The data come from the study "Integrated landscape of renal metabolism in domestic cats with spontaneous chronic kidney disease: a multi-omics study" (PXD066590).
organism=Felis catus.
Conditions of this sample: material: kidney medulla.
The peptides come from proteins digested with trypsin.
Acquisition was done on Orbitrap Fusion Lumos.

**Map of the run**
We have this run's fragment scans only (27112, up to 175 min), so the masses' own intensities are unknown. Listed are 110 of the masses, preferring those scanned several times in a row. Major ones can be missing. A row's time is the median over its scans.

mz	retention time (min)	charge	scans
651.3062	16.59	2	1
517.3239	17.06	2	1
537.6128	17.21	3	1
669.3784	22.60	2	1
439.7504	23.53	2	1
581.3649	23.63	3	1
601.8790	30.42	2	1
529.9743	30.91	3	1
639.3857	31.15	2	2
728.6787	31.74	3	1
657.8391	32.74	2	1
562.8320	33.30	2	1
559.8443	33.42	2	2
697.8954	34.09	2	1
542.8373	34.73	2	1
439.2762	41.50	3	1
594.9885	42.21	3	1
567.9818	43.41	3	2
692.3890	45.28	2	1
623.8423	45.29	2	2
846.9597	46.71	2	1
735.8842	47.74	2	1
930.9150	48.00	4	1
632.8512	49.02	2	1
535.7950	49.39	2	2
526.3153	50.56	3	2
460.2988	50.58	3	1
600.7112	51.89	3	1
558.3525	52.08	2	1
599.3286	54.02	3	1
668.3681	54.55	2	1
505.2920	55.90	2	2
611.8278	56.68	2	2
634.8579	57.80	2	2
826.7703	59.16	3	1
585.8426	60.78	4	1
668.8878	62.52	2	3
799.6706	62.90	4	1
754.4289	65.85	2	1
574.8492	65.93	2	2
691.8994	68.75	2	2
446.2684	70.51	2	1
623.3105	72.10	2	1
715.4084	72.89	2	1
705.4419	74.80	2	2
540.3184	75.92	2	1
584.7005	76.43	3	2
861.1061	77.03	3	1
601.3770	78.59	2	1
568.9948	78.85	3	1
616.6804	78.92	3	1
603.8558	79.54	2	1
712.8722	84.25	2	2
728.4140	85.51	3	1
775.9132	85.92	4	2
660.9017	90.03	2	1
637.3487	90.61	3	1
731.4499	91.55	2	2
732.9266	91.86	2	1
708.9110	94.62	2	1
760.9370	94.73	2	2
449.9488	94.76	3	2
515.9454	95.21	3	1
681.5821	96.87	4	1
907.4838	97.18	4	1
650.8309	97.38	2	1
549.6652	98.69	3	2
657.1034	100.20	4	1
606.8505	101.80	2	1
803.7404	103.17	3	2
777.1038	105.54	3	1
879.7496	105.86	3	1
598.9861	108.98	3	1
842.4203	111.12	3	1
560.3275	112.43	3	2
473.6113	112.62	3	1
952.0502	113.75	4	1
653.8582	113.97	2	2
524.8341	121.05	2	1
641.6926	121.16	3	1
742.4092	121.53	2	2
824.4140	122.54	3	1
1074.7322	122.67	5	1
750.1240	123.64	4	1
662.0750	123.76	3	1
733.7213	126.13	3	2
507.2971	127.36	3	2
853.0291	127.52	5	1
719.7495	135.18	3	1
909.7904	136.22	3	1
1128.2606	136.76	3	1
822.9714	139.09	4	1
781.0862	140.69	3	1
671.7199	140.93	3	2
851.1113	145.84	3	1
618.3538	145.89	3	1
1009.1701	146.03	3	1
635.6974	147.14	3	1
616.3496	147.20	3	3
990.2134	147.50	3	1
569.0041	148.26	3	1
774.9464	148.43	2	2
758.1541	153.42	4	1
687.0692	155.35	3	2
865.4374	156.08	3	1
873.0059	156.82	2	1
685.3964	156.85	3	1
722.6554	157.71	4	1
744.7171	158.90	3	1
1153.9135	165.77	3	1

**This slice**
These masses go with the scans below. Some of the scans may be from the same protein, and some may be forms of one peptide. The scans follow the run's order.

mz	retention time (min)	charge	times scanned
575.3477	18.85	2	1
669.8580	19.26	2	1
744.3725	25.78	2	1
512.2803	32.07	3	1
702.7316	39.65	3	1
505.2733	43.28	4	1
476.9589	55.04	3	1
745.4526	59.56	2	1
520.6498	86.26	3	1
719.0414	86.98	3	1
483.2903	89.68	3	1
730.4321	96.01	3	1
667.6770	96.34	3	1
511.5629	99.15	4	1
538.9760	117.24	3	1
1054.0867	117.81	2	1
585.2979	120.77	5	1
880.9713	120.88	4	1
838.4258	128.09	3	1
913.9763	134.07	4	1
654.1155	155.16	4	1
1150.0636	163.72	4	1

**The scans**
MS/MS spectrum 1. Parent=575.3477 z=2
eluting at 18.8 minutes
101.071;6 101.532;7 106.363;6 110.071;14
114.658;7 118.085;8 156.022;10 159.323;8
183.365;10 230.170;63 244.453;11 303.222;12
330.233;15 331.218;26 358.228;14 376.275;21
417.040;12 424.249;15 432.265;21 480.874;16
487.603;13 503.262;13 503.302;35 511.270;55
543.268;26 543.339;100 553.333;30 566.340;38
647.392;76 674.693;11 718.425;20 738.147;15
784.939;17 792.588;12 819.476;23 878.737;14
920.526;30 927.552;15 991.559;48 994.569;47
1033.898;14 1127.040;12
Best hit: (tmt)-TTAPSSK(tmt)
Conf.: probable, 90%
Assigned peaks:
101.071;6 [none] 101.532;7 [none] 106.363;6 [none] 110.071;14 [none]
114.658;7 [none] 118.085;8 [none] 156.022;10 [none] 159.323;8 [none]
183.365;10 [none] 230.170;63 [cleaved tag] 244.453;11 [none] 303.222;12 [a1]
330.233;15 [none] 331.218;26 [b1] 358.228;14 [none] 376.275;21 [y1]
417.040;12 [none] 424.249;15 [none] 432.265;21 [b2] 480.874;16 [none]
487.603;13 [none] 503.262;13 [none] 503.302;35 [b3] 511.270;55 [none]
543.268;26 [none] 543.339;100 [none] 553.333;30 [none] 566.340;38 [precursor-18^2]
647.392;76 [y4] 674.693;11 [none] 718.425;20 [y5] 738.147;15 [none]
784.939;17 [none] 792.588;12 [none] 819.476;23 [y6] 878.737;14 [none]
920.526;30 [none] 927.552;15 [none] 991.559;48 [none] 994.569;47 [none]
1033.898;14 [none] 1127.040;12 [none]

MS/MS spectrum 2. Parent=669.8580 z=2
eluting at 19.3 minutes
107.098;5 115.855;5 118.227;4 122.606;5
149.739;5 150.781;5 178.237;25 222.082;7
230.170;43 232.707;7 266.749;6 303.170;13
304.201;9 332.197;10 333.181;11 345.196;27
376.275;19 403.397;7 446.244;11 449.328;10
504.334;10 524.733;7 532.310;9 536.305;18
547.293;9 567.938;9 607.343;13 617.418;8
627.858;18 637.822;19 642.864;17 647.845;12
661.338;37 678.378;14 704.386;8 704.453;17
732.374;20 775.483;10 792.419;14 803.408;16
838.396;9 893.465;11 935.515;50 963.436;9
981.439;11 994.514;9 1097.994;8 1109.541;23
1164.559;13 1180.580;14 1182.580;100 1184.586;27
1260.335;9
Best hit: (tmt)-DTTNAAC(cam)K(tmt)
Conf.: confident, 99%
Assigned peaks:
107.098;5 [none] 115.855;5 [none] 118.227;4 [none] 122.606;5 [none]
149.739;5 [none] 150.781;5 [none] 178.237;25 [none] 222.082;7 [none]
230.170;43 [cleaved tag] 232.707;7 [none] 266.749;6 [none] 303.170;13 [none]
304.201;9 [none] 332.197;10 [none] 333.181;11 [none] 345.196;27 [b1]
376.275;19 [y1] 403.397;7 [none] 446.244;11 [b2] 449.328;10 [none]
504.334;10 [none] 524.733;7 [none] 532.310;9 [none] 536.305;18 [y2]
547.293;9 [b3] 567.938;9 [none] 607.343;13 [y3] 617.418;8 [none]
627.858;18 [none] 637.822;19 [none] 642.864;17 [none] 647.845;12 [none]
661.338;37 [b4] 678.378;14 [y4] 704.386;8 [none] 704.453;17 [none]
732.374;20 [b5] 775.483;10 [none] 792.419;14 [y5] 803.408;16 [b6]
838.396;9 [none] 893.465;11 [y6] 935.515;50 [none] 963.436;9 [b7]
981.439;11 [none] 994.514;9 [y7] 1097.994;8 [none] 1109.541;23 [none]
1164.559;13 [none] 1180.580;14 [none] 1182.580;100 [none] 1184.586;27 [none]
1260.335;9 [none]

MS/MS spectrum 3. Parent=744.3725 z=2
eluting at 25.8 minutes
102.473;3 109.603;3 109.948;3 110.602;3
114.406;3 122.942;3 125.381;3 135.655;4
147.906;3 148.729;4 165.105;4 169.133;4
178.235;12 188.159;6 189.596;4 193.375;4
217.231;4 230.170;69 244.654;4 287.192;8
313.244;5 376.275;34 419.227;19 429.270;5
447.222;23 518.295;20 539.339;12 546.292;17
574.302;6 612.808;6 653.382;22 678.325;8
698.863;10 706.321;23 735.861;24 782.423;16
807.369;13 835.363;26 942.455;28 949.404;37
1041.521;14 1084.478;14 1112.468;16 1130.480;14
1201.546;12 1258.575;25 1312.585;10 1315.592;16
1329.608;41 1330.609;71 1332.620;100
Best hit: (tmt)-GC(cam)VC(cam)ENYK(tmt)
Conf.: confident, 99%
Assigned peaks:
102.473;3 [none] 109.603;3 [none] 109.948;3 [none] 110.602;3 [none]
114.406;3 [none] 122.942;3 [none] 125.381;3 [none] 135.655;4 [none]
147.906;3 [none] 148.729;4 [none] 165.105;4 [none] 169.133;4 [none]
178.235;12 [none] 188.159;6 [none] 189.596;4 [none] 193.375;4 [none]
217.231;4 [none] 230.170;69 [cleaved tag] 244.654;4 [none] 287.192;8 [b1]
313.244;5 [none] 376.275;34 [y1] 419.227;19 [a2] 429.270;5 [none]
447.222;23 [b2] 518.295;20 [a3] 539.339;12 [y2] 546.292;17 [b3]
574.302;6 [none] 612.808;6 [none] 653.382;22 [y3] 678.325;8 [a4]
698.863;10 [none] 706.321;23 [b4] 735.861;24 [precursor-17^2] 782.423;16 [y4]
807.369;13 [a5] 835.363;26 [b5] 942.455;28 [y5] 949.404;37 [b6]
1041.521;14 [y6] 1084.478;14 [a7] 1112.468;16 [b7] 1130.480;14 [none]
1201.546;12 [y7] 1258.575;25 [none] 1312.585;10 [none] 1315.592;16 [none]
1329.608;41 [none] 1330.609;71 [none] 1332.620;100 [none]

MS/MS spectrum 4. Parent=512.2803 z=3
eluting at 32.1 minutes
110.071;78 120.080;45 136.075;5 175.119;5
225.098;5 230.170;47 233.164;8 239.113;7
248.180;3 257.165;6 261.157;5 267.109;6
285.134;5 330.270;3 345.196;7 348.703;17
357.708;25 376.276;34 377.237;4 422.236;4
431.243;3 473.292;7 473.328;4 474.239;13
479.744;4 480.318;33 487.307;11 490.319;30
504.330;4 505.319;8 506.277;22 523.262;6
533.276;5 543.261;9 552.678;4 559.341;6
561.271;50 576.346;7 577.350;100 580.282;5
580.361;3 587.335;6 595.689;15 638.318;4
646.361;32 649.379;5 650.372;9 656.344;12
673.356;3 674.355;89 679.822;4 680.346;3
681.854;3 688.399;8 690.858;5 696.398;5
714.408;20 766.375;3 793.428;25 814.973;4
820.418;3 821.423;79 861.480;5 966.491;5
Best hit: (tmt)-DESLFHSNK(tmt)
Conf.: confident, 99%
Assigned peaks:
110.071;78 [H immonium] 120.080;45 [F immonium] 136.075;5 [none] 175.119;5 [none]
225.098;5 [int HS] 230.170;47 [cleaved tag] 233.164;8 [int LF-28] 239.113;7 [none]
248.180;3 [none] 257.165;6 [none] 261.157;5 [int LF] 267.109;6 [none]
285.134;5 [int FH] 330.270;3 [none] 345.196;7 [b1] 348.703;17 [y4-18^2]
357.708;25 [y4^2] 376.276;34 [y1] 377.237;4 [none] 422.236;4 [y5-18^2]
431.243;3 [y5^2] 473.292;7 [y2-17] 473.328;4 [none] 474.239;13 [b2]
479.744;4 [b6^2] 480.318;33 [none] 487.307;11 [none] 490.319;30 [y2]
504.330;4 [none] 505.319;8 [none] 506.277;22 [precursor-18^3] 523.262;6 [b7^2]
533.276;5 [a3] 543.261;9 [b3-18] 552.678;4 [none] 559.341;6 [y3-18]
561.271;50 [b3] 576.346;7 [none] 577.350;100 [y3] 580.282;5 [b8^2]
580.361;3 [none] 587.335;6 [none] 595.689;15 [none] 638.318;4 [none]
646.361;32 [a4] 649.379;5 [none] 650.372;9 [none] 656.344;12 [b4-18]
673.356;3 [none] 674.355;89 [b4] 679.822;4 [none] 680.346;3 [none]
681.854;3 [none] 688.399;8 [none] 690.858;5 [none] 696.398;5 [y4-18]
714.408;20 [y4] 766.375;3 [none] 793.428;25 [a5] 814.973;4 [none]
820.418;3 [none] 821.423;79 [b5] 861.480;5 [y5] 966.491;5 [none]

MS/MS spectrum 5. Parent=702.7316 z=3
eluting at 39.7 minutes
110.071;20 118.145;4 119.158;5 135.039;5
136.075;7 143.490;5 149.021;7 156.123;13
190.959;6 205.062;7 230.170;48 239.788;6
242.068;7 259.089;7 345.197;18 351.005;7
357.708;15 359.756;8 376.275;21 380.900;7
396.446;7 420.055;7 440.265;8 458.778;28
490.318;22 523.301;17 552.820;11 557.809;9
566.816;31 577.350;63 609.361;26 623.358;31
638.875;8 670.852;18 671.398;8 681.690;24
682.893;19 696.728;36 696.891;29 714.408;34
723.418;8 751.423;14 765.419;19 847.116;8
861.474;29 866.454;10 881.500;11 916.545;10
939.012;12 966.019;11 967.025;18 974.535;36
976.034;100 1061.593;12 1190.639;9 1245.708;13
Relative to scan 4, the neutral mass is about 571.35 Da heavier. Recurring here: scan 4's b1, y1, y2, y3, y4, y4^2 and y5. Shifted by that mass, divided by the ion's charge: scan 4's b4 to 1245.708 (b7 here), b6^2 to 765.419 (b9^2 here).
Best hit: (tmt)-DVK(tmt)DESLFHSNK(tmt)
Conf.: confident, 99%
Assigned peaks:
110.071;20 [H immonium] 118.145;4 [none] 119.158;5 [none] 135.039;5 [none]
136.075;7 [none] 143.490;5 [none] 149.021;7 [none] 156.123;13 [none]
190.959;6 [none] 205.062;7 [none] 230.170;48 [cleaved tag] 239.788;6 [none]
242.068;7 [none] 259.089;7 [none] 345.197;18 [b1] 351.005;7 [none]
357.708;15 [y4^2] 359.756;8 [none] 376.275;21 [y1] 380.900;7 [none]
396.446;7 [none] 420.055;7 [none] 440.265;8 [none] 458.778;28 [b4^2]
490.318;22 [y2] 523.301;17 [b5^2] 552.820;11 [none] 557.809;9 [b6-18^2]
566.816;31 [b6^2] 577.350;63 [y3] 609.361;26 [none] 623.358;31 [b7^2]
638.875;8 [none] 670.852;18 [none] 671.398;8 [none] 681.690;24 [none]
682.893;19 [none] 696.728;36 [precursor-18^3] 696.891;29 [b8^2] 714.408;34 [y4]
723.418;8 [none] 751.423;14 [none] 765.419;19 [b9^2] 847.116;8 [none]
861.474;29 [y5] 866.454;10 [none] 881.500;11 [y11^2] 916.545;10 [b4]
939.012;12 [none] 966.019;11 [none] 967.025;18 [none] 974.535;36 [none]
976.034;100 [none] 1061.593;12 [y7] 1190.639;9 [y8] 1245.708;13 [b7]

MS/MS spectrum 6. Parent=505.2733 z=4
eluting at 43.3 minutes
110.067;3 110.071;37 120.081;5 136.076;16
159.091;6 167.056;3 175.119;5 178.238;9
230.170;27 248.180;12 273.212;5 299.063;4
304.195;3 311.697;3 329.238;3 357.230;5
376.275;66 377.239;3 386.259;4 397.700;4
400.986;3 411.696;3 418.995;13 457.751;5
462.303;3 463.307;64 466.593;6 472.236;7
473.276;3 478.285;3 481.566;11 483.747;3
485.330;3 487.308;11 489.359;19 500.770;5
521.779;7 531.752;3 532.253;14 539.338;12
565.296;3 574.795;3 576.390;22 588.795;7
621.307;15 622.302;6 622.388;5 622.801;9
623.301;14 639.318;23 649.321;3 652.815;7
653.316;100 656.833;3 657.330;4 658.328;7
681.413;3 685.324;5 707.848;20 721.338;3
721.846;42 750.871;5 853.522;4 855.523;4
Best hit: (tmt)-FEDGNRN(deam)LEHLSK(tmt)
Conf.: likely, 65%
Runners-up: (tmt)-FEDGN(deam)RNLEHLSK(tmt) (unlikely, 30%)
Assigned peaks, assuming the first:
110.067;3 [none] 110.071;37 [H immonium] 120.081;5 [F immonium] 136.076;16 [none]
159.091;6 [none] 167.056;3 [none] 175.119;5 [none] 178.238;9 [none]
230.170;27 [cleaved tag] 248.180;12 [none] 273.212;5 [none] 299.063;4 [none]
304.195;3 [none] 311.697;3 [none] 329.238;3 [none] 357.230;5 [y4^2]
376.275;66 [y1] 377.239;3 [b1] 386.259;4 [none] 397.700;4 [none]
400.986;3 [none] 411.696;3 [none] 418.995;13 [none] 457.751;5 [none]
462.303;3 [none] 463.307;64 [y2] 466.593;6 [y10^3] 472.236;7 [none]
473.276;3 [none] 478.285;3 [none] 481.566;11 [b10^3] 483.747;3 [none]
485.330;3 [none] 487.308;11 [none] 489.359;19 [none] 500.770;5 [precursor-18^4]
521.779;7 [none] 531.752;3 [none] 532.253;14 [b7^2] 539.338;12 [none]
565.296;3 [none] 574.795;3 [none] 576.390;22 [y3] 588.795;7 [b8^2]
621.307;15 [b3] 622.302;6 [none] 622.388;5 [none] 622.801;9 [none]
623.301;14 [none] 639.318;23 [none] 649.321;3 [none] 652.815;7 [none]
653.316;100 [b9^2] 656.833;3 [none] 657.330;4 [none] 658.328;7 [none]
681.413;3 [none] 685.324;5 [none] 707.848;20 [none] 721.338;3 [none]
721.846;42 [b10^2] 750.871;5 [none] 853.522;4 [none] 855.523;4 [none]

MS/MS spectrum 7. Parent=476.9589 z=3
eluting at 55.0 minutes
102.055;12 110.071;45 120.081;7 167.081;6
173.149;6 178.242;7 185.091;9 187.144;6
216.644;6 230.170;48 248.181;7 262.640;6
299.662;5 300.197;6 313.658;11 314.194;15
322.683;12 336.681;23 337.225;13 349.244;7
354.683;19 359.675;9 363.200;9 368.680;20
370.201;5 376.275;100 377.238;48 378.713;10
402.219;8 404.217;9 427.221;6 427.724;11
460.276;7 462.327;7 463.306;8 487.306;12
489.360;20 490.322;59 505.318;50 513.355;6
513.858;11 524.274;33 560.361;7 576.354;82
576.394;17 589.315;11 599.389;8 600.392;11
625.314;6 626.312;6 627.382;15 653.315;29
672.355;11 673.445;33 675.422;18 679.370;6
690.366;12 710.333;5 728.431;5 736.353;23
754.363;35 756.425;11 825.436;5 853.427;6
Best hit: (tmt)-FIHEPSLK(tmt)
Conf.: confident, 99%
Assigned peaks:
102.055;12 [E immonium] 110.071;45 [H immonium] 120.081;7 [F immonium] 167.081;6 [none]
173.149;6 [none] 178.242;7 [none] 185.091;9 [none] 187.144;6 [none]
216.644;6 [none] 230.170;48 [cleaved tag] 248.181;7 [none] 262.640;6 [none]
299.662;5 [none] 300.197;6 [none] 313.658;11 [none] 314.194;15 [b3^2]
322.683;12 [none] 336.681;23 [none] 337.225;13 [y4^2] 349.244;7 [a1]
354.683;19 [none] 359.675;9 [none] 363.200;9 [none] 368.680;20 [none]
370.201;5 [none] 376.275;100 [y1] 377.238;48 [b1] 378.713;10 [b4^2]
402.219;8 [none] 404.217;9 [none] 427.221;6 [int EPSL] 427.724;11 [none]
460.276;7 [none] 462.327;7 [a2] 463.306;8 [none] 487.306;12 [none]
489.360;20 [y2] 490.322;59 [b2] 505.318;50 [none] 513.355;6 [none]
513.858;11 [none] 524.274;33 [none] 560.361;7 [none] 576.354;82 [none]
576.394;17 [y3] 589.315;11 [none] 599.389;8 [a3] 600.392;11 [none]
625.314;6 [none] 626.312;6 [none] 627.382;15 [b3] 653.315;29 [none]
672.355;11 [none] 673.445;33 [y4] 675.422;18 [none] 679.370;6 [none]
690.366;12 [none] 710.333;5 [none] 728.431;5 [a4] 736.353;23 [none]
754.363;35 [none] 756.425;11 [b4] 825.436;5 [none] 853.427;6 [none]

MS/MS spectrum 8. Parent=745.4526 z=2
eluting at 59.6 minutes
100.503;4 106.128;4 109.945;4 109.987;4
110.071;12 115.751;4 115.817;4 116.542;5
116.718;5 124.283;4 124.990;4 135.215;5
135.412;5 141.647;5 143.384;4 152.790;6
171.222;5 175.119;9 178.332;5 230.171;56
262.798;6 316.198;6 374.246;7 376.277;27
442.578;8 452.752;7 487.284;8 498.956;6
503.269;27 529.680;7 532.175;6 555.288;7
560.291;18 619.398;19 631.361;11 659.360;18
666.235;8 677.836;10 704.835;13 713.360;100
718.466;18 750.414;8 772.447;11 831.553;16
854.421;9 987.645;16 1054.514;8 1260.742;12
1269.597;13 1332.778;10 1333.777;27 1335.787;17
Best hit: (tmt)-SADGVIVSGVK(tmt)
Conf.: confident, 99%
Assigned peaks:
100.503;4 [none] 106.128;4 [none] 109.945;4 [none] 109.987;4 [none]
110.071;12 [none] 115.751;4 [none] 115.817;4 [none] 116.542;5 [none]
116.718;5 [none] 124.283;4 [none] 124.990;4 [none] 135.215;5 [none]
135.412;5 [none] 141.647;5 [none] 143.384;4 [none] 152.790;6 [none]
171.222;5 [none] 175.119;9 [none] 178.332;5 [none] 230.171;56 [cleaved tag]
262.798;6 [none] 316.198;6 [none] 374.246;7 [none] 376.277;27 [y1]
442.578;8 [none] 452.752;7 [none] 487.284;8 [none] 498.956;6 [none]
503.269;27 [b3] 529.680;7 [none] 532.175;6 [none] 555.288;7 [none]
560.291;18 [b4] 619.398;19 [y4] 631.361;11 [a5] 659.360;18 [b5]
666.235;8 [none] 677.836;10 [none] 704.835;13 [none] 713.360;100 [none]
718.466;18 [y5] 750.414;8 [none] 772.447;11 [b6] 831.553;16 [y6]
854.421;9 [none] 987.645;16 [y8] 1054.514;8 [none] 1260.742;12 [none]
1269.597;13 [none] 1332.778;10 [none] 1333.777;27 [none] 1335.787;17 [none]

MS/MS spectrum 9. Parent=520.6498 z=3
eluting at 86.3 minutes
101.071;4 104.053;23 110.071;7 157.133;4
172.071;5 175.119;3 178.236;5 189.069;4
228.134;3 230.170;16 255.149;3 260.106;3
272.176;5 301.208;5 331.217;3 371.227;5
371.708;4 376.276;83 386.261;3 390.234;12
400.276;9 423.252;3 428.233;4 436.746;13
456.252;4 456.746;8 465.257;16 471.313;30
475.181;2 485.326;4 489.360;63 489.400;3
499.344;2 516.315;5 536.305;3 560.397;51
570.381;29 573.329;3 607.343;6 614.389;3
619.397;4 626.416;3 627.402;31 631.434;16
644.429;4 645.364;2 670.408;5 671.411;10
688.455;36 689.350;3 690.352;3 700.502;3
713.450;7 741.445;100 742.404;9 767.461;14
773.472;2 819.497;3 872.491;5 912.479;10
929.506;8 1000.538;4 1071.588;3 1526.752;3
Best hit: (tmt)-LQQAAC(cam)VALK(tmt)
Conf.: confident, 99%
Assigned peaks:
101.071;4 [Q immonium] 104.053;23 [none] 110.071;7 [none] 157.133;4 [none]
172.071;5 [none] 175.119;3 [none] 178.236;5 [none] 189.069;4 [none]
228.134;3 [none] 230.170;16 [cleaved tag] 255.149;3 [none] 260.106;3 [int C(cam)V]
272.176;5 [none] 301.208;5 [none] 331.217;3 [none] 371.227;5 [none]
371.708;4 [none] 376.276;83 [y1] 386.261;3 [none] 390.234;12 [none]
400.276;9 [none] 423.252;3 [none] 428.233;4 [none] 436.746;13 [none]
456.252;4 [none] 456.746;8 [none] 465.257;16 [none] 471.313;30 [b2]
475.181;2 [none] 485.326;4 [none] 489.360;63 [y2] 489.400;3 [none]
499.344;2 [none] 516.315;5 [none] 536.305;3 [none] 560.397;51 [y3]
570.381;29 [none] 573.329;3 [none] 607.343;6 [none] 614.389;3 [none]
619.397;4 [none] 626.416;3 [none] 627.402;31 [none] 631.434;16 [none]
644.429;4 [none] 645.364;2 [none] 670.408;5 [b4] 671.411;10 [none]
688.455;36 [none] 689.350;3 [none] 690.352;3 [none] 700.502;3 [none]
713.450;7 [a5] 741.445;100 [b5] 742.404;9 [none] 767.461;14 [none]
773.472;2 [none] 819.497;3 [y5] 872.491;5 [none] 912.479;10 [none]
929.506;8 [none] 1000.538;4 [b7] 1071.588;3 [b8] 1526.752;3 [none]

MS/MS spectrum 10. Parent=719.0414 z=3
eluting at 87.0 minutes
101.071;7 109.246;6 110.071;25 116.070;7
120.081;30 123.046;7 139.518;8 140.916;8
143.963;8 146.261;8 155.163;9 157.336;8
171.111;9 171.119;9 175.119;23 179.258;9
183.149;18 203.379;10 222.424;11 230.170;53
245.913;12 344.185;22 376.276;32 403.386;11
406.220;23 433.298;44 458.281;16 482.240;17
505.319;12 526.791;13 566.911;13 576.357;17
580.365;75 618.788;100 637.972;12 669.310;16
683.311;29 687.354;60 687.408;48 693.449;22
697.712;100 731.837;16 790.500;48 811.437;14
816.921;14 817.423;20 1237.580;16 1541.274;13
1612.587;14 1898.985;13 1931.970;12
Best hit: (tmt)-RDADFEGTDEPIFGK(tmt)
Conf.: confident, 99%
Assigned peaks:
101.071;7 [none] 109.246;6 [none] 110.071;25 [none] 116.070;7 [none]
120.081;30 [F immonium] 123.046;7 [none] 139.518;8 [none] 140.916;8 [none]
143.963;8 [none] 146.261;8 [none] 155.163;9 [none] 157.336;8 [none]
171.111;9 [none] 171.119;9 [none] 175.119;23 [none] 179.258;9 [none]
183.149;18 [none] 203.379;10 [none] 222.424;11 [none] 230.170;53 [cleaved tag]
245.913;12 [none] 344.185;22 [b4^2] 376.276;32 [y1] 403.386;11 [none]
406.220;23 [none] 433.298;44 [y2] 458.281;16 [none] 482.240;17 [b6^2]
505.319;12 [none] 526.791;13 [none] 566.911;13 [none] 576.357;17 [none]
580.365;75 [y3] 618.788;100 [b9^2] 637.972;12 [none] 669.310;16 [none]
683.311;29 [b10^2] 687.354;60 [none] 687.408;48 [none] 693.449;22 [y4]
697.712;100 [none] 731.837;16 [b11^2] 790.500;48 [y5] 811.437;14 [none]
816.921;14 [none] 817.423;20 [none] 1237.580;16 [none] 1541.274;13 [none]
1612.587;14 [none] 1898.985;13 [none] 1931.970;12 [none]

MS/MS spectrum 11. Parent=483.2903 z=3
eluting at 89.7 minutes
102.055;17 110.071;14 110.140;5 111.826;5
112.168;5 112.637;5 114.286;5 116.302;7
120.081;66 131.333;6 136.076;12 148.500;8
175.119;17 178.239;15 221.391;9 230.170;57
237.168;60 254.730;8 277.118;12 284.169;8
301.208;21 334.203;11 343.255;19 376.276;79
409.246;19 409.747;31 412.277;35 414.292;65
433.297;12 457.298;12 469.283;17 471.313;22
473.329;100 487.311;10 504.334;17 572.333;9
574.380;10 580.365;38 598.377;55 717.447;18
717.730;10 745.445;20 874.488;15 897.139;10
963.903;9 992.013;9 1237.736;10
Best hit: (tmt)-ALPSFETPK(tmt)
Conf.: confident, 99%
Assigned peaks:
102.055;17 [E immonium] 110.071;14 [none] 110.140;5 [none] 111.826;5 [none]
112.168;5 [none] 112.637;5 [none] 114.286;5 [none] 116.302;7 [none]
120.081;66 [F immonium] 131.333;6 [none] 136.076;12 [none] 148.500;8 [none]
175.119;17 [none] 178.239;15 [none] 221.391;9 [none] 230.170;57 [cleaved tag]
237.168;60 [y2^2] 254.730;8 [none] 277.118;12 [int FE] 284.169;8 [none]
301.208;21 [b1] 334.203;11 [none] 343.255;19 [none] 376.276;79 [y1]
409.246;19 [none] 409.747;31 [none] 412.277;35 [none] 414.292;65 [b2]
433.297;12 [none] 457.298;12 [none] 469.283;17 [none] 471.313;22 [none]
473.329;100 [y2] 487.311;10 [none] 504.334;17 [none] 572.333;9 [none]
574.380;10 [y3] 580.365;38 [b4-18] 598.377;55 [b4] 717.447;18 [a5]
717.730;10 [none] 745.445;20 [b5] 874.488;15 [b6] 897.139;10 [none]
963.903;9 [none] 992.013;9 [none] 1237.736;10 [none]

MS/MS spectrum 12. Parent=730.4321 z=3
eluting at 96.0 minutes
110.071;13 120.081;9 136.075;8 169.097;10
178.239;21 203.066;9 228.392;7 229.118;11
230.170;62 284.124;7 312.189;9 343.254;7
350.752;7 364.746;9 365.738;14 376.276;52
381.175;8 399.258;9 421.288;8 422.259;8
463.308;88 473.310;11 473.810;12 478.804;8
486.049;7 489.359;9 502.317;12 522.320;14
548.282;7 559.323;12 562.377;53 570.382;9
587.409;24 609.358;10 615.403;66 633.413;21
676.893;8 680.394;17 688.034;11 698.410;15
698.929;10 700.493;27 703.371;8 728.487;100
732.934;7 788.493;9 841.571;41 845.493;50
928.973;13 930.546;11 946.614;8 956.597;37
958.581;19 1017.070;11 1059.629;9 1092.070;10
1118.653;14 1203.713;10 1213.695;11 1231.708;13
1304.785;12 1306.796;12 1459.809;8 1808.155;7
Best hit: K(tmt)GSLLIDSSTIDPAVSK(tmt)
Conf.: confident, 98%
Assigned peaks:
110.071;13 [none] 120.081;9 [none] 136.075;8 [none] 169.097;10 [int PA]
178.239;21 [none] 203.066;9 [int DS] 228.392;7 [none] 229.118;11 [int ID]
230.170;62 [cleaved tag] 284.124;7 [int DPA] 312.189;9 [none] 343.254;7 [none]
350.752;7 [none] 364.746;9 [b5^2] 365.738;14 [y5^2] 376.276;52 [y1]
381.175;8 [none] 399.258;9 [none] 421.288;8 [b6^2] 422.259;8 [none]
463.308;88 [y2] 473.310;11 [none] 473.810;12 [none] 478.804;8 [b7^2]
486.049;7 [none] 489.359;9 [none] 502.317;12 [b3] 522.320;14 [b8^2]
548.282;7 [none] 559.323;12 [none] 562.377;53 [y3] 570.382;9 [none]
587.409;24 [a4] 609.358;10 [none] 615.403;66 [b4] 633.413;21 [y4]
676.893;8 [none] 680.394;17 [none] 688.034;11 [none] 698.410;15 [none]
698.929;10 [none] 700.493;27 [a5] 703.371;8 [none] 728.487;100 [b5]
732.934;7 [none] 788.493;9 [none] 841.571;41 [b6] 845.493;50 [y6]
928.973;13 [none] 930.546;11 [none] 946.614;8 [none] 956.597;37 [b7]
958.581;19 [y7] 1017.070;11 [none] 1059.629;9 [y8] 1092.070;10 [none]
1118.653;14 [none] 1203.713;10 [a10] 1213.695;11 [b10-18] 1231.708;13 [b10]
1304.785;12 [none] 1306.796;12 [none] 1459.809;8 [b12] 1808.155;7 [none]

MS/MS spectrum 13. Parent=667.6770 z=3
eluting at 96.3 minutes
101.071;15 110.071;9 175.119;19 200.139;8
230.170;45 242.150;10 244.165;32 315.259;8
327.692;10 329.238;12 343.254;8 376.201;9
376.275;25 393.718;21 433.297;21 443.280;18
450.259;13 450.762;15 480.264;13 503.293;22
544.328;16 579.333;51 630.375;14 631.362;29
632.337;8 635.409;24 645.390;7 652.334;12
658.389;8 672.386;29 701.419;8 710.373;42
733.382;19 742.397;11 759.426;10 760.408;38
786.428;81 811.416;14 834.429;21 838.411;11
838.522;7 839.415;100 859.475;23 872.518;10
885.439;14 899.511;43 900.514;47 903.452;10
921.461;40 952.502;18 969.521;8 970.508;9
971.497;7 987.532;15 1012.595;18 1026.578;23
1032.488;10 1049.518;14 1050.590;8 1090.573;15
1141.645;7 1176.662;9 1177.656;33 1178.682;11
Best hit: (tmt)-SYVMEIQSTTEGSAIR
Conf.: confident, 99%
Assigned peaks:
101.071;15 [Q immonium] 110.071;9 [none] 175.119;19 [y1] 200.139;8 [none]
230.170;45 [cleaved tag] 242.150;10 [none] 244.165;32 [none] 315.259;8 [none]
327.692;10 [none] 329.238;12 [none] 343.254;8 [none] 376.201;9 [none]
376.275;25 [none] 393.718;21 [none] 433.297;21 [none] 443.280;18 [none]
450.259;13 [none] 450.762;15 [none] 480.264;13 [b2] 503.293;22 [y5]
544.328;16 [none] 579.333;51 [b3] 630.375;14 [none] 631.362;29 [none]
632.337;8 [y6] 635.409;24 [none] 645.390;7 [none] 652.334;12 [none]
658.389;8 [none] 672.386;29 [none] 701.419;8 [none] 710.373;42 [b4]
733.382;19 [y7] 742.397;11 [none] 759.426;10 [none] 760.408;38 [none]
786.428;81 [none] 811.416;14 [a5] 834.429;21 [y8] 838.411;11 [none]
838.522;7 [none] 839.415;100 [b5] 859.475;23 [none] 872.518;10 [none]
885.439;14 [none] 899.511;43 [none] 900.514;47 [none] 903.452;10 [y9-18]
921.461;40 [y9] 952.502;18 [b6] 969.521;8 [none] 970.508;9 [none]
971.497;7 [none] 987.532;15 [none] 1012.595;18 [none] 1026.578;23 [none]
1032.488;10 [y10-17] 1049.518;14 [y10] 1050.590;8 [none] 1090.573;15 [none]
1141.645;7 [none] 1176.662;9 [none] 1177.656;33 [none] 1178.682;11 [none]

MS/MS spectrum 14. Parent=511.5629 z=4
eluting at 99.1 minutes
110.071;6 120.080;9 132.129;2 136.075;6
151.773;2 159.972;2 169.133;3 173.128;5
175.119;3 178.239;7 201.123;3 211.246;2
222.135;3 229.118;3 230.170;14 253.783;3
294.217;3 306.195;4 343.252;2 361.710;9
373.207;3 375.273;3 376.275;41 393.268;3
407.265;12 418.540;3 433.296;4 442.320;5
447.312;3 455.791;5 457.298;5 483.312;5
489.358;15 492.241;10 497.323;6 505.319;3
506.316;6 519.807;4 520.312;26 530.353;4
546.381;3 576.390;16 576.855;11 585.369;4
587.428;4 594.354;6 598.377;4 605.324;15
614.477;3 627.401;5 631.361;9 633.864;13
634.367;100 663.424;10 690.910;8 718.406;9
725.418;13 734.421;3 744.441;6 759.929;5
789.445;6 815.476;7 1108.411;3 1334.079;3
Best hit: (tmt)-K(tmt)PEPELDLSSIK(tmt)
Conf.: confident, 99%
Assigned peaks:
110.071;6 [none] 120.080;9 [none] 132.129;2 [none] 136.075;6 [none]
151.773;2 [none] 159.972;2 [none] 169.133;3 [none] 173.128;5 [int LS-28]
175.119;3 [none] 178.239;7 [none] 201.123;3 [int LS] 211.246;2 [none]
222.135;3 [none] 229.118;3 [int LD] 230.170;14 [cleaved tag] 253.783;3 [none]
294.217;3 [b1^2] 306.195;4 [none] 343.252;2 [none] 361.710;9 [none]
373.207;3 [none] 375.273;3 [none] 376.275;41 [y1] 393.268;3 [none]
407.265;12 [b3^2] 418.540;3 [none] 433.296;4 [none] 442.320;5 [none]
447.312;3 [none] 455.791;5 [b4^2] 457.298;5 [none] 483.312;5 [none]
489.358;15 [y2] 492.241;10 [none] 497.323;6 [none] 505.319;3 [none]
506.316;6 [none] 519.807;4 [none] 520.312;26 [b5^2] 530.353;4 [none]
546.381;3 [none] 576.390;16 [y3] 576.855;11 [b6^2] 585.369;4 [none]
587.428;4 [b1] 594.354;6 [none] 598.377;4 [none] 605.324;15 [none]
614.477;3 [none] 627.401;5 [none] 631.361;9 [none] 633.864;13 [none]
634.367;100 [b7^2] 663.424;10 [y4] 690.910;8 [b8^2] 718.406;9 [none]
725.418;13 [b9-18^2] 734.421;3 [b9^2] 744.441;6 [none] 759.929;5 [none]
789.445;6 [none] 815.476;7 [none] 1108.411;3 [none] 1334.079;3 [none]

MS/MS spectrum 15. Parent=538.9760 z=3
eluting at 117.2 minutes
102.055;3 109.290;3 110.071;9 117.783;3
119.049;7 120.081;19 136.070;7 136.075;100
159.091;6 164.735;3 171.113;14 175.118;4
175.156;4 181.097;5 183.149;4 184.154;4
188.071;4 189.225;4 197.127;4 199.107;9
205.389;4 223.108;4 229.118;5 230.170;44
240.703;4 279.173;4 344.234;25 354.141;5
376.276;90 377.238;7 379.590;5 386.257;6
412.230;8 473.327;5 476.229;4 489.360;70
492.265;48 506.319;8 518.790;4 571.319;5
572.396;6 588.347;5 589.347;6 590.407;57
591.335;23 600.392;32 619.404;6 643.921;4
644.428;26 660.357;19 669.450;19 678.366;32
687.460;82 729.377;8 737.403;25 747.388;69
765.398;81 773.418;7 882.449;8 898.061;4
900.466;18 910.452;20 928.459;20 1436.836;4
Best hit: (tmt)-FDVSSYPTLK(tmt)
Conf.: confident, 99%
Assigned peaks:
102.055;3 [none] 109.290;3 [none] 110.071;9 [none] 117.783;3 [none]
119.049;7 [none] 120.081;19 [F immonium] 136.070;7 [none] 136.075;100 [Y immonium]
159.091;6 [none] 164.735;3 [none] 171.113;14 [int PT-28] 175.118;4 [none]
175.156;4 [none] 181.097;5 [int PT-18] 183.149;4 [none] 184.154;4 [none]
188.071;4 [none] 189.225;4 [none] 197.127;4 [none] 199.107;9 [int PT]
205.389;4 [none] 223.108;4 [none] 229.118;5 [none] 230.170;44 [cleaved tag]
240.703;4 [none] 279.173;4 [none] 344.234;25 [y4^2] 354.141;5 [none]
376.276;90 [y1] 377.238;7 [b1] 379.590;5 [none] 386.257;6 [none]
412.230;8 [none] 473.327;5 [none] 476.229;4 [none] 489.360;70 [y2]
492.265;48 [b2] 506.319;8 [none] 518.790;4 [none] 571.319;5 [none]
572.396;6 [y3-18] 588.347;5 [none] 589.347;6 [none] 590.407;57 [y3]
591.335;23 [b3] 600.392;32 [none] 619.404;6 [none] 643.921;4 [none]
644.428;26 [none] 660.357;19 [b4-18] 669.450;19 [y4-18] 678.366;32 [b4]
687.460;82 [y4] 729.377;8 [none] 737.403;25 [a5] 747.388;69 [b5-18]
765.398;81 [b5] 773.418;7 [none] 882.449;8 [none] 898.061;4 [none]
900.466;18 [a6] 910.452;20 [b6-18] 928.459;20 [b6] 1436.836;4 [none]

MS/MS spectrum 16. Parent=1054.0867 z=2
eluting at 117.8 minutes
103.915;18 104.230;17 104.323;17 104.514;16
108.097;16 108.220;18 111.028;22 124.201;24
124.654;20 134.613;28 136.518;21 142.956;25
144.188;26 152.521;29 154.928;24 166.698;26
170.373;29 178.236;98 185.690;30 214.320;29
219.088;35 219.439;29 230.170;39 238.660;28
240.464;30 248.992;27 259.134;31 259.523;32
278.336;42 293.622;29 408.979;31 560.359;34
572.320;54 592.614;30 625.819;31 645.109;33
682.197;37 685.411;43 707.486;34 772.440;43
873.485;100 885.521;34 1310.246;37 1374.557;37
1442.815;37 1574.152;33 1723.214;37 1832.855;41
Best hit: (tmt)-VNELSLYSVPESPSK(tmt)
Conf.: probable, 90%
Assigned peaks:
103.915;18 [none] 104.230;17 [none] 104.323;17 [none] 104.514;16 [none]
108.097;16 [none] 108.220;18 [none] 111.028;22 [none] 124.201;24 [none]
124.654;20 [none] 134.613;28 [none] 136.518;21 [none] 142.956;25 [none]
144.188;26 [none] 152.521;29 [none] 154.928;24 [none] 166.698;26 [none]
170.373;29 [none] 178.236;98 [none] 185.690;30 [none] 214.320;29 [none]
219.088;35 [none] 219.439;29 [none] 230.170;39 [cleaved tag] 238.660;28 [none]
240.464;30 [none] 248.992;27 [none] 259.134;31 [none] 259.523;32 [none]
278.336;42 [none] 293.622;29 [none] 408.979;31 [none] 560.359;34 [y3]
572.320;54 [b3] 592.614;30 [none] 625.819;31 [none] 645.109;33 [none]
682.197;37 [none] 685.411;43 [b4] 707.486;34 [none] 772.440;43 [b5]
873.485;100 [y6] 885.521;34 [b6] 1310.246;37 [none] 1374.557;37 [none]
1442.815;37 [none] 1574.152;33 [none] 1723.214;37 [none] 1832.855;41 [none]

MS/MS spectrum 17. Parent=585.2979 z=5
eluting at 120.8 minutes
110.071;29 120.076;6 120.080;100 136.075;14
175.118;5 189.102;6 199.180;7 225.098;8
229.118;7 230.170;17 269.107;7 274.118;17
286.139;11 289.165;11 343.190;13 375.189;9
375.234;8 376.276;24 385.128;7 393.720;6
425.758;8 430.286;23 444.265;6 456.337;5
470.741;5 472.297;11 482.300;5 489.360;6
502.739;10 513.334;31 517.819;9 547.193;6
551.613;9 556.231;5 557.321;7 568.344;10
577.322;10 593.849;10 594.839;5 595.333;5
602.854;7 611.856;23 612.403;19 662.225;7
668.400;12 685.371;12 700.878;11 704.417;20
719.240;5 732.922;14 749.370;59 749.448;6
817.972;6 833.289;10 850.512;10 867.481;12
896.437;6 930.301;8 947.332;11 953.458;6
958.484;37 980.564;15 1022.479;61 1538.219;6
Best hit: MHDYDGNNLLDGLELSTAITHVHK(tmt)
Conf.: confident, 99%
Assigned peaks:
110.071;29 [H immonium] 120.076;6 [none] 120.080;100 [none] 136.075;14 [Y immonium]
175.118;5 [none] 189.102;6 [none] 199.180;7 [none] 225.098;8 [none]
229.118;7 [none] 230.170;17 [cleaved tag] 269.107;7 [b2] 274.118;17 [none]
286.139;11 [int LDG] 289.165;11 [none] 343.190;13 [none] 375.189;9 [none]
375.234;8 [y4^2] 376.276;24 [y1] 385.128;7 [none] 393.720;6 [none]
425.758;8 [y5^2] 430.286;23 [none] 444.265;6 [none] 456.337;5 [none]
470.741;5 [none] 472.297;11 [none] 482.300;5 [y6^2] 489.360;6 [none]
502.739;10 [none] 513.334;31 [y2] 517.819;9 [y7^2] 547.193;6 [b4]
551.613;9 [none] 556.231;5 [none] 557.321;7 [none] 568.344;10 [y8^2]
577.322;10 [none] 593.849;10 [none] 594.839;5 [none] 595.333;5 [none]
602.854;7 [y9-18^2] 611.856;23 [y9^2] 612.403;19 [y3] 662.225;7 [b5]
668.400;12 [y10^2] 685.371;12 [none] 700.878;11 [none] 704.417;20 [none]
719.240;5 [b6] 732.922;14 [y11^2] 749.370;59 [none] 749.448;6 [none]
817.972;6 [y13^2] 833.289;10 [b7] 850.512;10 [y5] 867.481;12 [none]
896.437;6 [none] 930.301;8 [b8-17] 947.332;11 [b8] 953.458;6 [none]
958.484;37 [none] 980.564;15 [none] 1022.479;61 [none] 1538.219;6 [none]

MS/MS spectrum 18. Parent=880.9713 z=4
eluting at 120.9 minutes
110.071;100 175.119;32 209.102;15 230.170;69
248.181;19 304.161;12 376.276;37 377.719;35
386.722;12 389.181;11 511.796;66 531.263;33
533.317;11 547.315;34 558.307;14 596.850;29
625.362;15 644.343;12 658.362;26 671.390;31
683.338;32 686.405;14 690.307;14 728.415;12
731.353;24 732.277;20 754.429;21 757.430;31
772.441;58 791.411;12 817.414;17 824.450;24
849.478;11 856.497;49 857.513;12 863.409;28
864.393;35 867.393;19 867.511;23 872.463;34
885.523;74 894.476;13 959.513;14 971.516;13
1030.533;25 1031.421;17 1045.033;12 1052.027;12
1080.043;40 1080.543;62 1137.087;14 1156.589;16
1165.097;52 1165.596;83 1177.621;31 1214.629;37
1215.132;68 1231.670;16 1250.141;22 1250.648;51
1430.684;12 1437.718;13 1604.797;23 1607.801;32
Best hit: (tmt)-AEQITIHAVGIGEANK(tmt)EELQQIAGEEER
Conf.: confident, 99%
Assigned peaks:
110.071;100 [H immonium] 175.119;32 [y1] 209.102;15 [none] 230.170;69 [cleaved tag]
248.181;19 [none] 304.161;12 [y2] 376.276;37 [none] 377.719;35 [none]
386.722;12 [none] 389.181;11 [none] 511.796;66 [b7^2] 531.263;33 [none]
533.317;11 [none] 547.315;34 [b8^2] 558.307;14 [b3] 596.850;29 [b9^2]
625.362;15 [b10^2] 644.343;12 [none] 658.362;26 [none] 671.390;31 [b4]
683.338;32 [none] 686.405;14 [none] 690.307;14 [y6] 728.415;12 [none]
731.353;24 [none] 732.277;20 [none] 754.429;21 [b5-18] 757.430;31 [none]
772.441;58 [b5] 791.411;12 [none] 817.414;17 [none] 824.450;24 [none]
849.478;11 [none] 856.497;49 [none] 857.513;12 [none] 863.409;28 [none]
864.393;35 [none] 867.393;19 [none] 867.511;23 [b6-18] 872.463;34 [none]
885.523;74 [b6] 894.476;13 [y13^2] 959.513;14 [none] 971.516;13 [none]
1030.533;25 [none] 1031.421;17 [none] 1045.033;12 [none] 1052.027;12 [none]
1080.043;40 [y17^2] 1080.543;62 [y17^2 M+1] 1137.087;14 [none] 1156.589;16 [y19-17^2]
1165.097;52 [y19^2] 1165.596;83 [y19^2 M+1] 1177.621;31 [none] 1214.629;37 [y20^2]
1215.132;68 [y20^2 M+1] 1231.670;16 [b19^2] 1250.141;22 [y21^2] 1250.648;51 [y21^2 M+1]
1430.684;12 [y12] 1437.718;13 [none] 1604.797;23 [none] 1607.801;32 [none]

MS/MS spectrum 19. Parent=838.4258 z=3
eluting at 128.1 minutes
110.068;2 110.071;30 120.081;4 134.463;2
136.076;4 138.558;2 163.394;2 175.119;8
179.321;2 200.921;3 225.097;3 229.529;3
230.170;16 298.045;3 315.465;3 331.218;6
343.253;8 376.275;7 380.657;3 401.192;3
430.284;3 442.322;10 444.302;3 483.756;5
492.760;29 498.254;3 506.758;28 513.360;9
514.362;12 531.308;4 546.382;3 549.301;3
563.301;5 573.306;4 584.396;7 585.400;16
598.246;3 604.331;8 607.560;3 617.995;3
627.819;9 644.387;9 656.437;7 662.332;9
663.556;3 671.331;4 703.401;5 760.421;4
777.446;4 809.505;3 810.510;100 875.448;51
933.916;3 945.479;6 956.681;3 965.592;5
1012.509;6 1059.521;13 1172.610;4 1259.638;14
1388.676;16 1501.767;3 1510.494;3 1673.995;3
Best hit: (tmt)-TIC(cam)VGDHIESINGEDIIGWR
Conf.: confident, 99%
Assigned peaks:
110.068;2 [none] 110.071;30 [H immonium] 120.081;4 [none] 134.463;2 [none]
136.076;4 [none] 138.558;2 [none] 163.394;2 [none] 175.119;8 [y1]
179.321;2 [none] 200.921;3 [none] 225.097;3 [none] 229.529;3 [none]
230.170;16 [cleaved tag] 298.045;3 [none] 315.465;3 [none] 331.218;6 [b1]
343.253;8 [none] 376.275;7 [none] 380.657;3 [none] 401.192;3 [y3-17]
430.284;3 [none] 442.322;10 [none] 444.302;3 [b2] 483.756;5 [none]
492.760;29 [none] 498.254;3 [none] 506.758;28 [b7^2] 513.360;9 [none]
514.362;12 [none] 531.308;4 [y4] 546.382;3 [none] 549.301;3 [none]
563.301;5 [b8^2] 573.306;4 [none] 584.396;7 [none] 585.400;16 [none]
598.246;3 [none] 604.331;8 [b3] 607.560;3 [none] 617.995;3 [none]
627.819;9 [b9^2] 644.387;9 [y5] 656.437;7 [none] 662.332;9 [b10-18^2]
663.556;3 [none] 671.331;4 [b10^2] 703.401;5 [b4] 760.421;4 [b5]
777.446;4 [none] 809.505;3 [none] 810.510;100 [none] 875.448;51 [b6]
933.916;3 [none] 945.479;6 [y8] 956.681;3 [none] 965.592;5 [none]
1012.509;6 [b7] 1059.521;13 [y9] 1172.610;4 [y10] 1259.638;14 [y11]
1388.676;16 [y12] 1501.767;3 [y13] 1510.494;3 [none] 1673.995;3 [none]

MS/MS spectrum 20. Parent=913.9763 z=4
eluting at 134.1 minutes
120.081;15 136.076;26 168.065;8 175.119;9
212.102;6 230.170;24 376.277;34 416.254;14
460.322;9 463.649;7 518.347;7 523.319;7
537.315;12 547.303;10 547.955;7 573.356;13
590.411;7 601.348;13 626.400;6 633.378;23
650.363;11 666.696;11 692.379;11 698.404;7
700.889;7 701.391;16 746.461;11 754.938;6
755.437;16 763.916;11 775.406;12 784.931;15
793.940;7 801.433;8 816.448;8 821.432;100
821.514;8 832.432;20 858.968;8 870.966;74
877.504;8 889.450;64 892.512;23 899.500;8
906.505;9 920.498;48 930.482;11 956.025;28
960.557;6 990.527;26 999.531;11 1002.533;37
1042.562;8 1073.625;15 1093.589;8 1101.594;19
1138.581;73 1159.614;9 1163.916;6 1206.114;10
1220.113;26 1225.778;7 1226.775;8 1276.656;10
Best hit: (tmt)-QEPQPQRPPPAADVVASYDYLVIGGGSGGLASAR
Conf.: probable, 90%
Assigned peaks:
120.081;15 [none] 136.076;26 [Y immonium] 168.065;8 [none] 175.119;9 [y1]
212.102;6 [none] 230.170;24 [cleaved tag] 376.277;34 [none] 416.254;14 [none]
460.322;9 [none] 463.649;7 [none] 518.347;7 [none] 523.319;7 [none]
537.315;12 [none] 547.303;10 [b7^2] 547.955;7 [none] 573.356;13 [none]
590.411;7 [none] 601.348;13 [none] 626.400;6 [none] 633.378;23 [none]
650.363;11 [none] 666.696;11 [none] 692.379;11 [none] 698.404;7 [none]
700.889;7 [none] 701.391;16 [none] 746.461;11 [none] 754.938;6 [none]
755.437;16 [none] 763.916;11 [b12^2] 775.406;12 [y9] 784.931;15 [none]
793.940;7 [none] 801.433;8 [none] 816.448;8 [none] 821.432;100 [b13^2]
821.514;8 [none] 832.432;20 [y10] 858.968;8 [none] 870.966;74 [b14^2]
877.504;8 [none] 889.450;64 [y11] 892.512;23 [none] 899.500;8 [none]
906.505;9 [none] 920.498;48 [b15^2] 930.482;11 [none] 956.025;28 [b16^2]
960.557;6 [none] 990.527;26 [b17-18^2] 999.531;11 [b17^2] 1002.533;37 [y12]
1042.562;8 [none] 1073.625;15 [none] 1093.589;8 [b7] 1101.594;19 [y13]
1138.581;73 [b19^2] 1159.614;9 [none] 1163.916;6 [none] 1206.114;10 [none]
1220.113;26 [b20^2] 1225.778;7 [none] 1226.775;8 [none] 1276.656;10 [b21^2]

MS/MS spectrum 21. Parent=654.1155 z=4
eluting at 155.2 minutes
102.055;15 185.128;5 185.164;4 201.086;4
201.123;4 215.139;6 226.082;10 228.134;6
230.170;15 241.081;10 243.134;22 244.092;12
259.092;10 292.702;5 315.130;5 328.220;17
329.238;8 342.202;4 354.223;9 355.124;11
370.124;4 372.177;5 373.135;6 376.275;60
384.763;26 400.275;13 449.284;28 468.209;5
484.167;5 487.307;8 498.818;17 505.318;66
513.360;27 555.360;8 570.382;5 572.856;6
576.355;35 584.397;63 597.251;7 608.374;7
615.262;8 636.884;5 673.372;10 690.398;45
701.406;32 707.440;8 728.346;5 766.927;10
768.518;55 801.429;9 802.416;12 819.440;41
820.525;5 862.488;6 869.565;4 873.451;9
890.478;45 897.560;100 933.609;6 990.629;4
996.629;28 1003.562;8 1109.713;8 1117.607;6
Best hit: (tmt)-VAIAALEVLEEENLAENAEK(tmt)
Conf.: confident, 99%
Assigned peaks:
102.055;15 [E immonium] 185.128;5 [int AI] 185.164;4 [none] 201.086;4 [int AE]
201.123;4 [none] 215.139;6 [int LE-28] 226.082;10 [int EN-18] 228.134;6 [int NL]
230.170;15 [cleaved tag] 241.081;10 [int EE-18] 243.134;22 [int LE] 244.092;12 [int EN]
259.092;10 [int EE] 292.702;5 [none] 315.130;5 [int AEN] 328.220;17 [none]
329.238;8 [b1] 342.202;4 [int LEV] 354.223;9 [none] 355.124;11 [int EEN-18]
370.124;4 [none] 372.177;5 [int LEE] 373.135;6 [int EEN] 376.275;60 [y1]
384.763;26 [none] 400.275;13 [b2] 449.284;28 [none] 468.209;5 [none]
484.167;5 [none] 487.307;8 [y2-18] 498.818;17 [none] 505.318;66 [y2]
513.360;27 [b3] 555.360;8 [none] 570.382;5 [none] 572.856;6 [none]
576.355;35 [y3] 584.397;63 [b4] 597.251;7 [none] 608.374;7 [none]
615.262;8 [none] 636.884;5 [none] 673.372;10 [y4-17] 690.398;45 [y4]
701.406;32 [none] 707.440;8 [none] 728.346;5 [none] 766.927;10 [none]
768.518;55 [b6] 801.429;9 [y5-18] 802.416;12 [y5-17] 819.440;41 [y5]
820.525;5 [none] 862.488;6 [none] 869.565;4 [a7] 873.451;9 [y6-17]
890.478;45 [y6] 897.560;100 [b7] 933.609;6 [none] 990.629;4 [none]
996.629;28 [b8] 1003.562;8 [y7] 1109.713;8 [b9] 1117.607;6 [y8]

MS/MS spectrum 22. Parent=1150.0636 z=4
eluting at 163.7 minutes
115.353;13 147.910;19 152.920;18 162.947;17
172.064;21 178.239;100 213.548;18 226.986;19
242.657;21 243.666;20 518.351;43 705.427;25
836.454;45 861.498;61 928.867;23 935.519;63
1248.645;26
Best hit: (tmt)-NLTFMVGGVEDEFAAAQELLGC(cam)M(ox)GSNVVYC(cam)GAVGTGQAAK(tmt) selected as M+1
Conf.: possible, 60%
Assigned peaks:
115.353;13 [none] 147.910;19 [none] 152.920;18 [none] 162.947;17 [none]
172.064;21 [none] 178.239;100 [none] 213.548;18 [none] 226.986;19 [none]
242.657;21 [none] 243.666;20 [none] 518.351;43 [y3] 705.427;25 [none]
836.454;45 [b5] 861.498;61 [y7] 928.867;23 [none] 935.519;63 [b6]
1248.645;26 [y11]

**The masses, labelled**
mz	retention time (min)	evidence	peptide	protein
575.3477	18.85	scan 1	(tmt)-TTAPSSK(tmt)	CAST
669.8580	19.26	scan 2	(tmt)-DTTNAAC(cam)K(tmt)	GSTK1
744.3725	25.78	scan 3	(tmt)-GC(cam)VC(cam)ENYK(tmt)	EPCAM
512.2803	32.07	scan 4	(tmt)-DESLFHSNK(tmt)	EPCAM
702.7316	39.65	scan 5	(tmt)-DVK(tmt)DESLFHSNK(tmt)	EPCAM
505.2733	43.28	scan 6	(tmt)-FEDGNRN(deam)LEHLSK(tmt) (site uncertain)	PDIA4
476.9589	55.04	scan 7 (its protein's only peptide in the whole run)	(tmt)-FIHEPSLK(tmt)	ALG2 (rests on one peptide)
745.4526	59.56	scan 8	(tmt)-SADGVIVSGVK(tmt)	SNX6
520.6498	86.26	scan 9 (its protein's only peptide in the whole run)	(tmt)-LQQAAC(cam)VALK(tmt)	RIPOR3 (rests on one peptide)
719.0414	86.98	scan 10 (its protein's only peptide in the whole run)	(tmt)-RDADFEGTDEPIFGK(tmt)	MTREX (rests on one peptide)
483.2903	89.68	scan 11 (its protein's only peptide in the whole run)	(tmt)-ALPSFETPK(tmt)	RSL1D1 (rests on one peptide)
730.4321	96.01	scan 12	K(tmt)GSLLIDSSTIDPAVSK(tmt)	HIBADH
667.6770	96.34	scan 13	(tmt)-SYVMEIQSTTEGSAIR	PDIA4
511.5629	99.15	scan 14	(tmt)-K(tmt)PEPELDLSSIK(tmt)	CAST
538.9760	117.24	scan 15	(tmt)-FDVSSYPTLK(tmt)	PDIA4
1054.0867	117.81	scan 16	(tmt)-VNELSLYSVPESPSK(tmt)	APOO
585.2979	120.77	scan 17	MHDYDGNNLLDGLELSTAITHVHK(tmt)	Multiple coagulation factor deficiency 2, ER cargo receptor complex subunit (A0ABI7X503)
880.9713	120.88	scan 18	(tmt)-AEQITIHAVGIGEANK(tmt)EELQQIAGEEER	COL6A6
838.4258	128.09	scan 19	(tmt)-TIC(cam)VGDHIESINGEDIIGWR	GIPC2
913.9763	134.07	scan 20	(tmt)-QEPQPQRPPPAADVVASYDYLVIGGGSGGLASAR	Glutathione-disulfide reductase (A0ABI7YTM7)
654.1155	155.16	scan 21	(tmt)-VAIAALEVLEEENLAENAEK(tmt)	OAT
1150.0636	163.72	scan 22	(tmt)-NLTFMVGGVEDEFAAAQELLGC(cam)M(ox)GSNVVYC(cam)GAVGTGQAAK(tmt) selected as M+1 (uncertain)	HIBADH, if the peptide is right

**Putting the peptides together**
- Scans 1 and 14: 2 peptides of Calpastatin (CAST, A0ABI7WUM1). These scans cover residues 387-398 and 764-770 of its 799 residues.
- Scans 3, 4 and 5: 3 peptides of Epithelial cell adhesion molecule (EPCAM, A0ABI7X5K1). These scans cover residues 26-33 and 219-230 of its 314 residues.
- Scans 6, 13 and 15: 3 peptides of Protein disulfide-isomerase (PDIA4, A0ABI8A4T8). These scans cover residues 397-406, 521-536 and 767-779 of its 795 residues.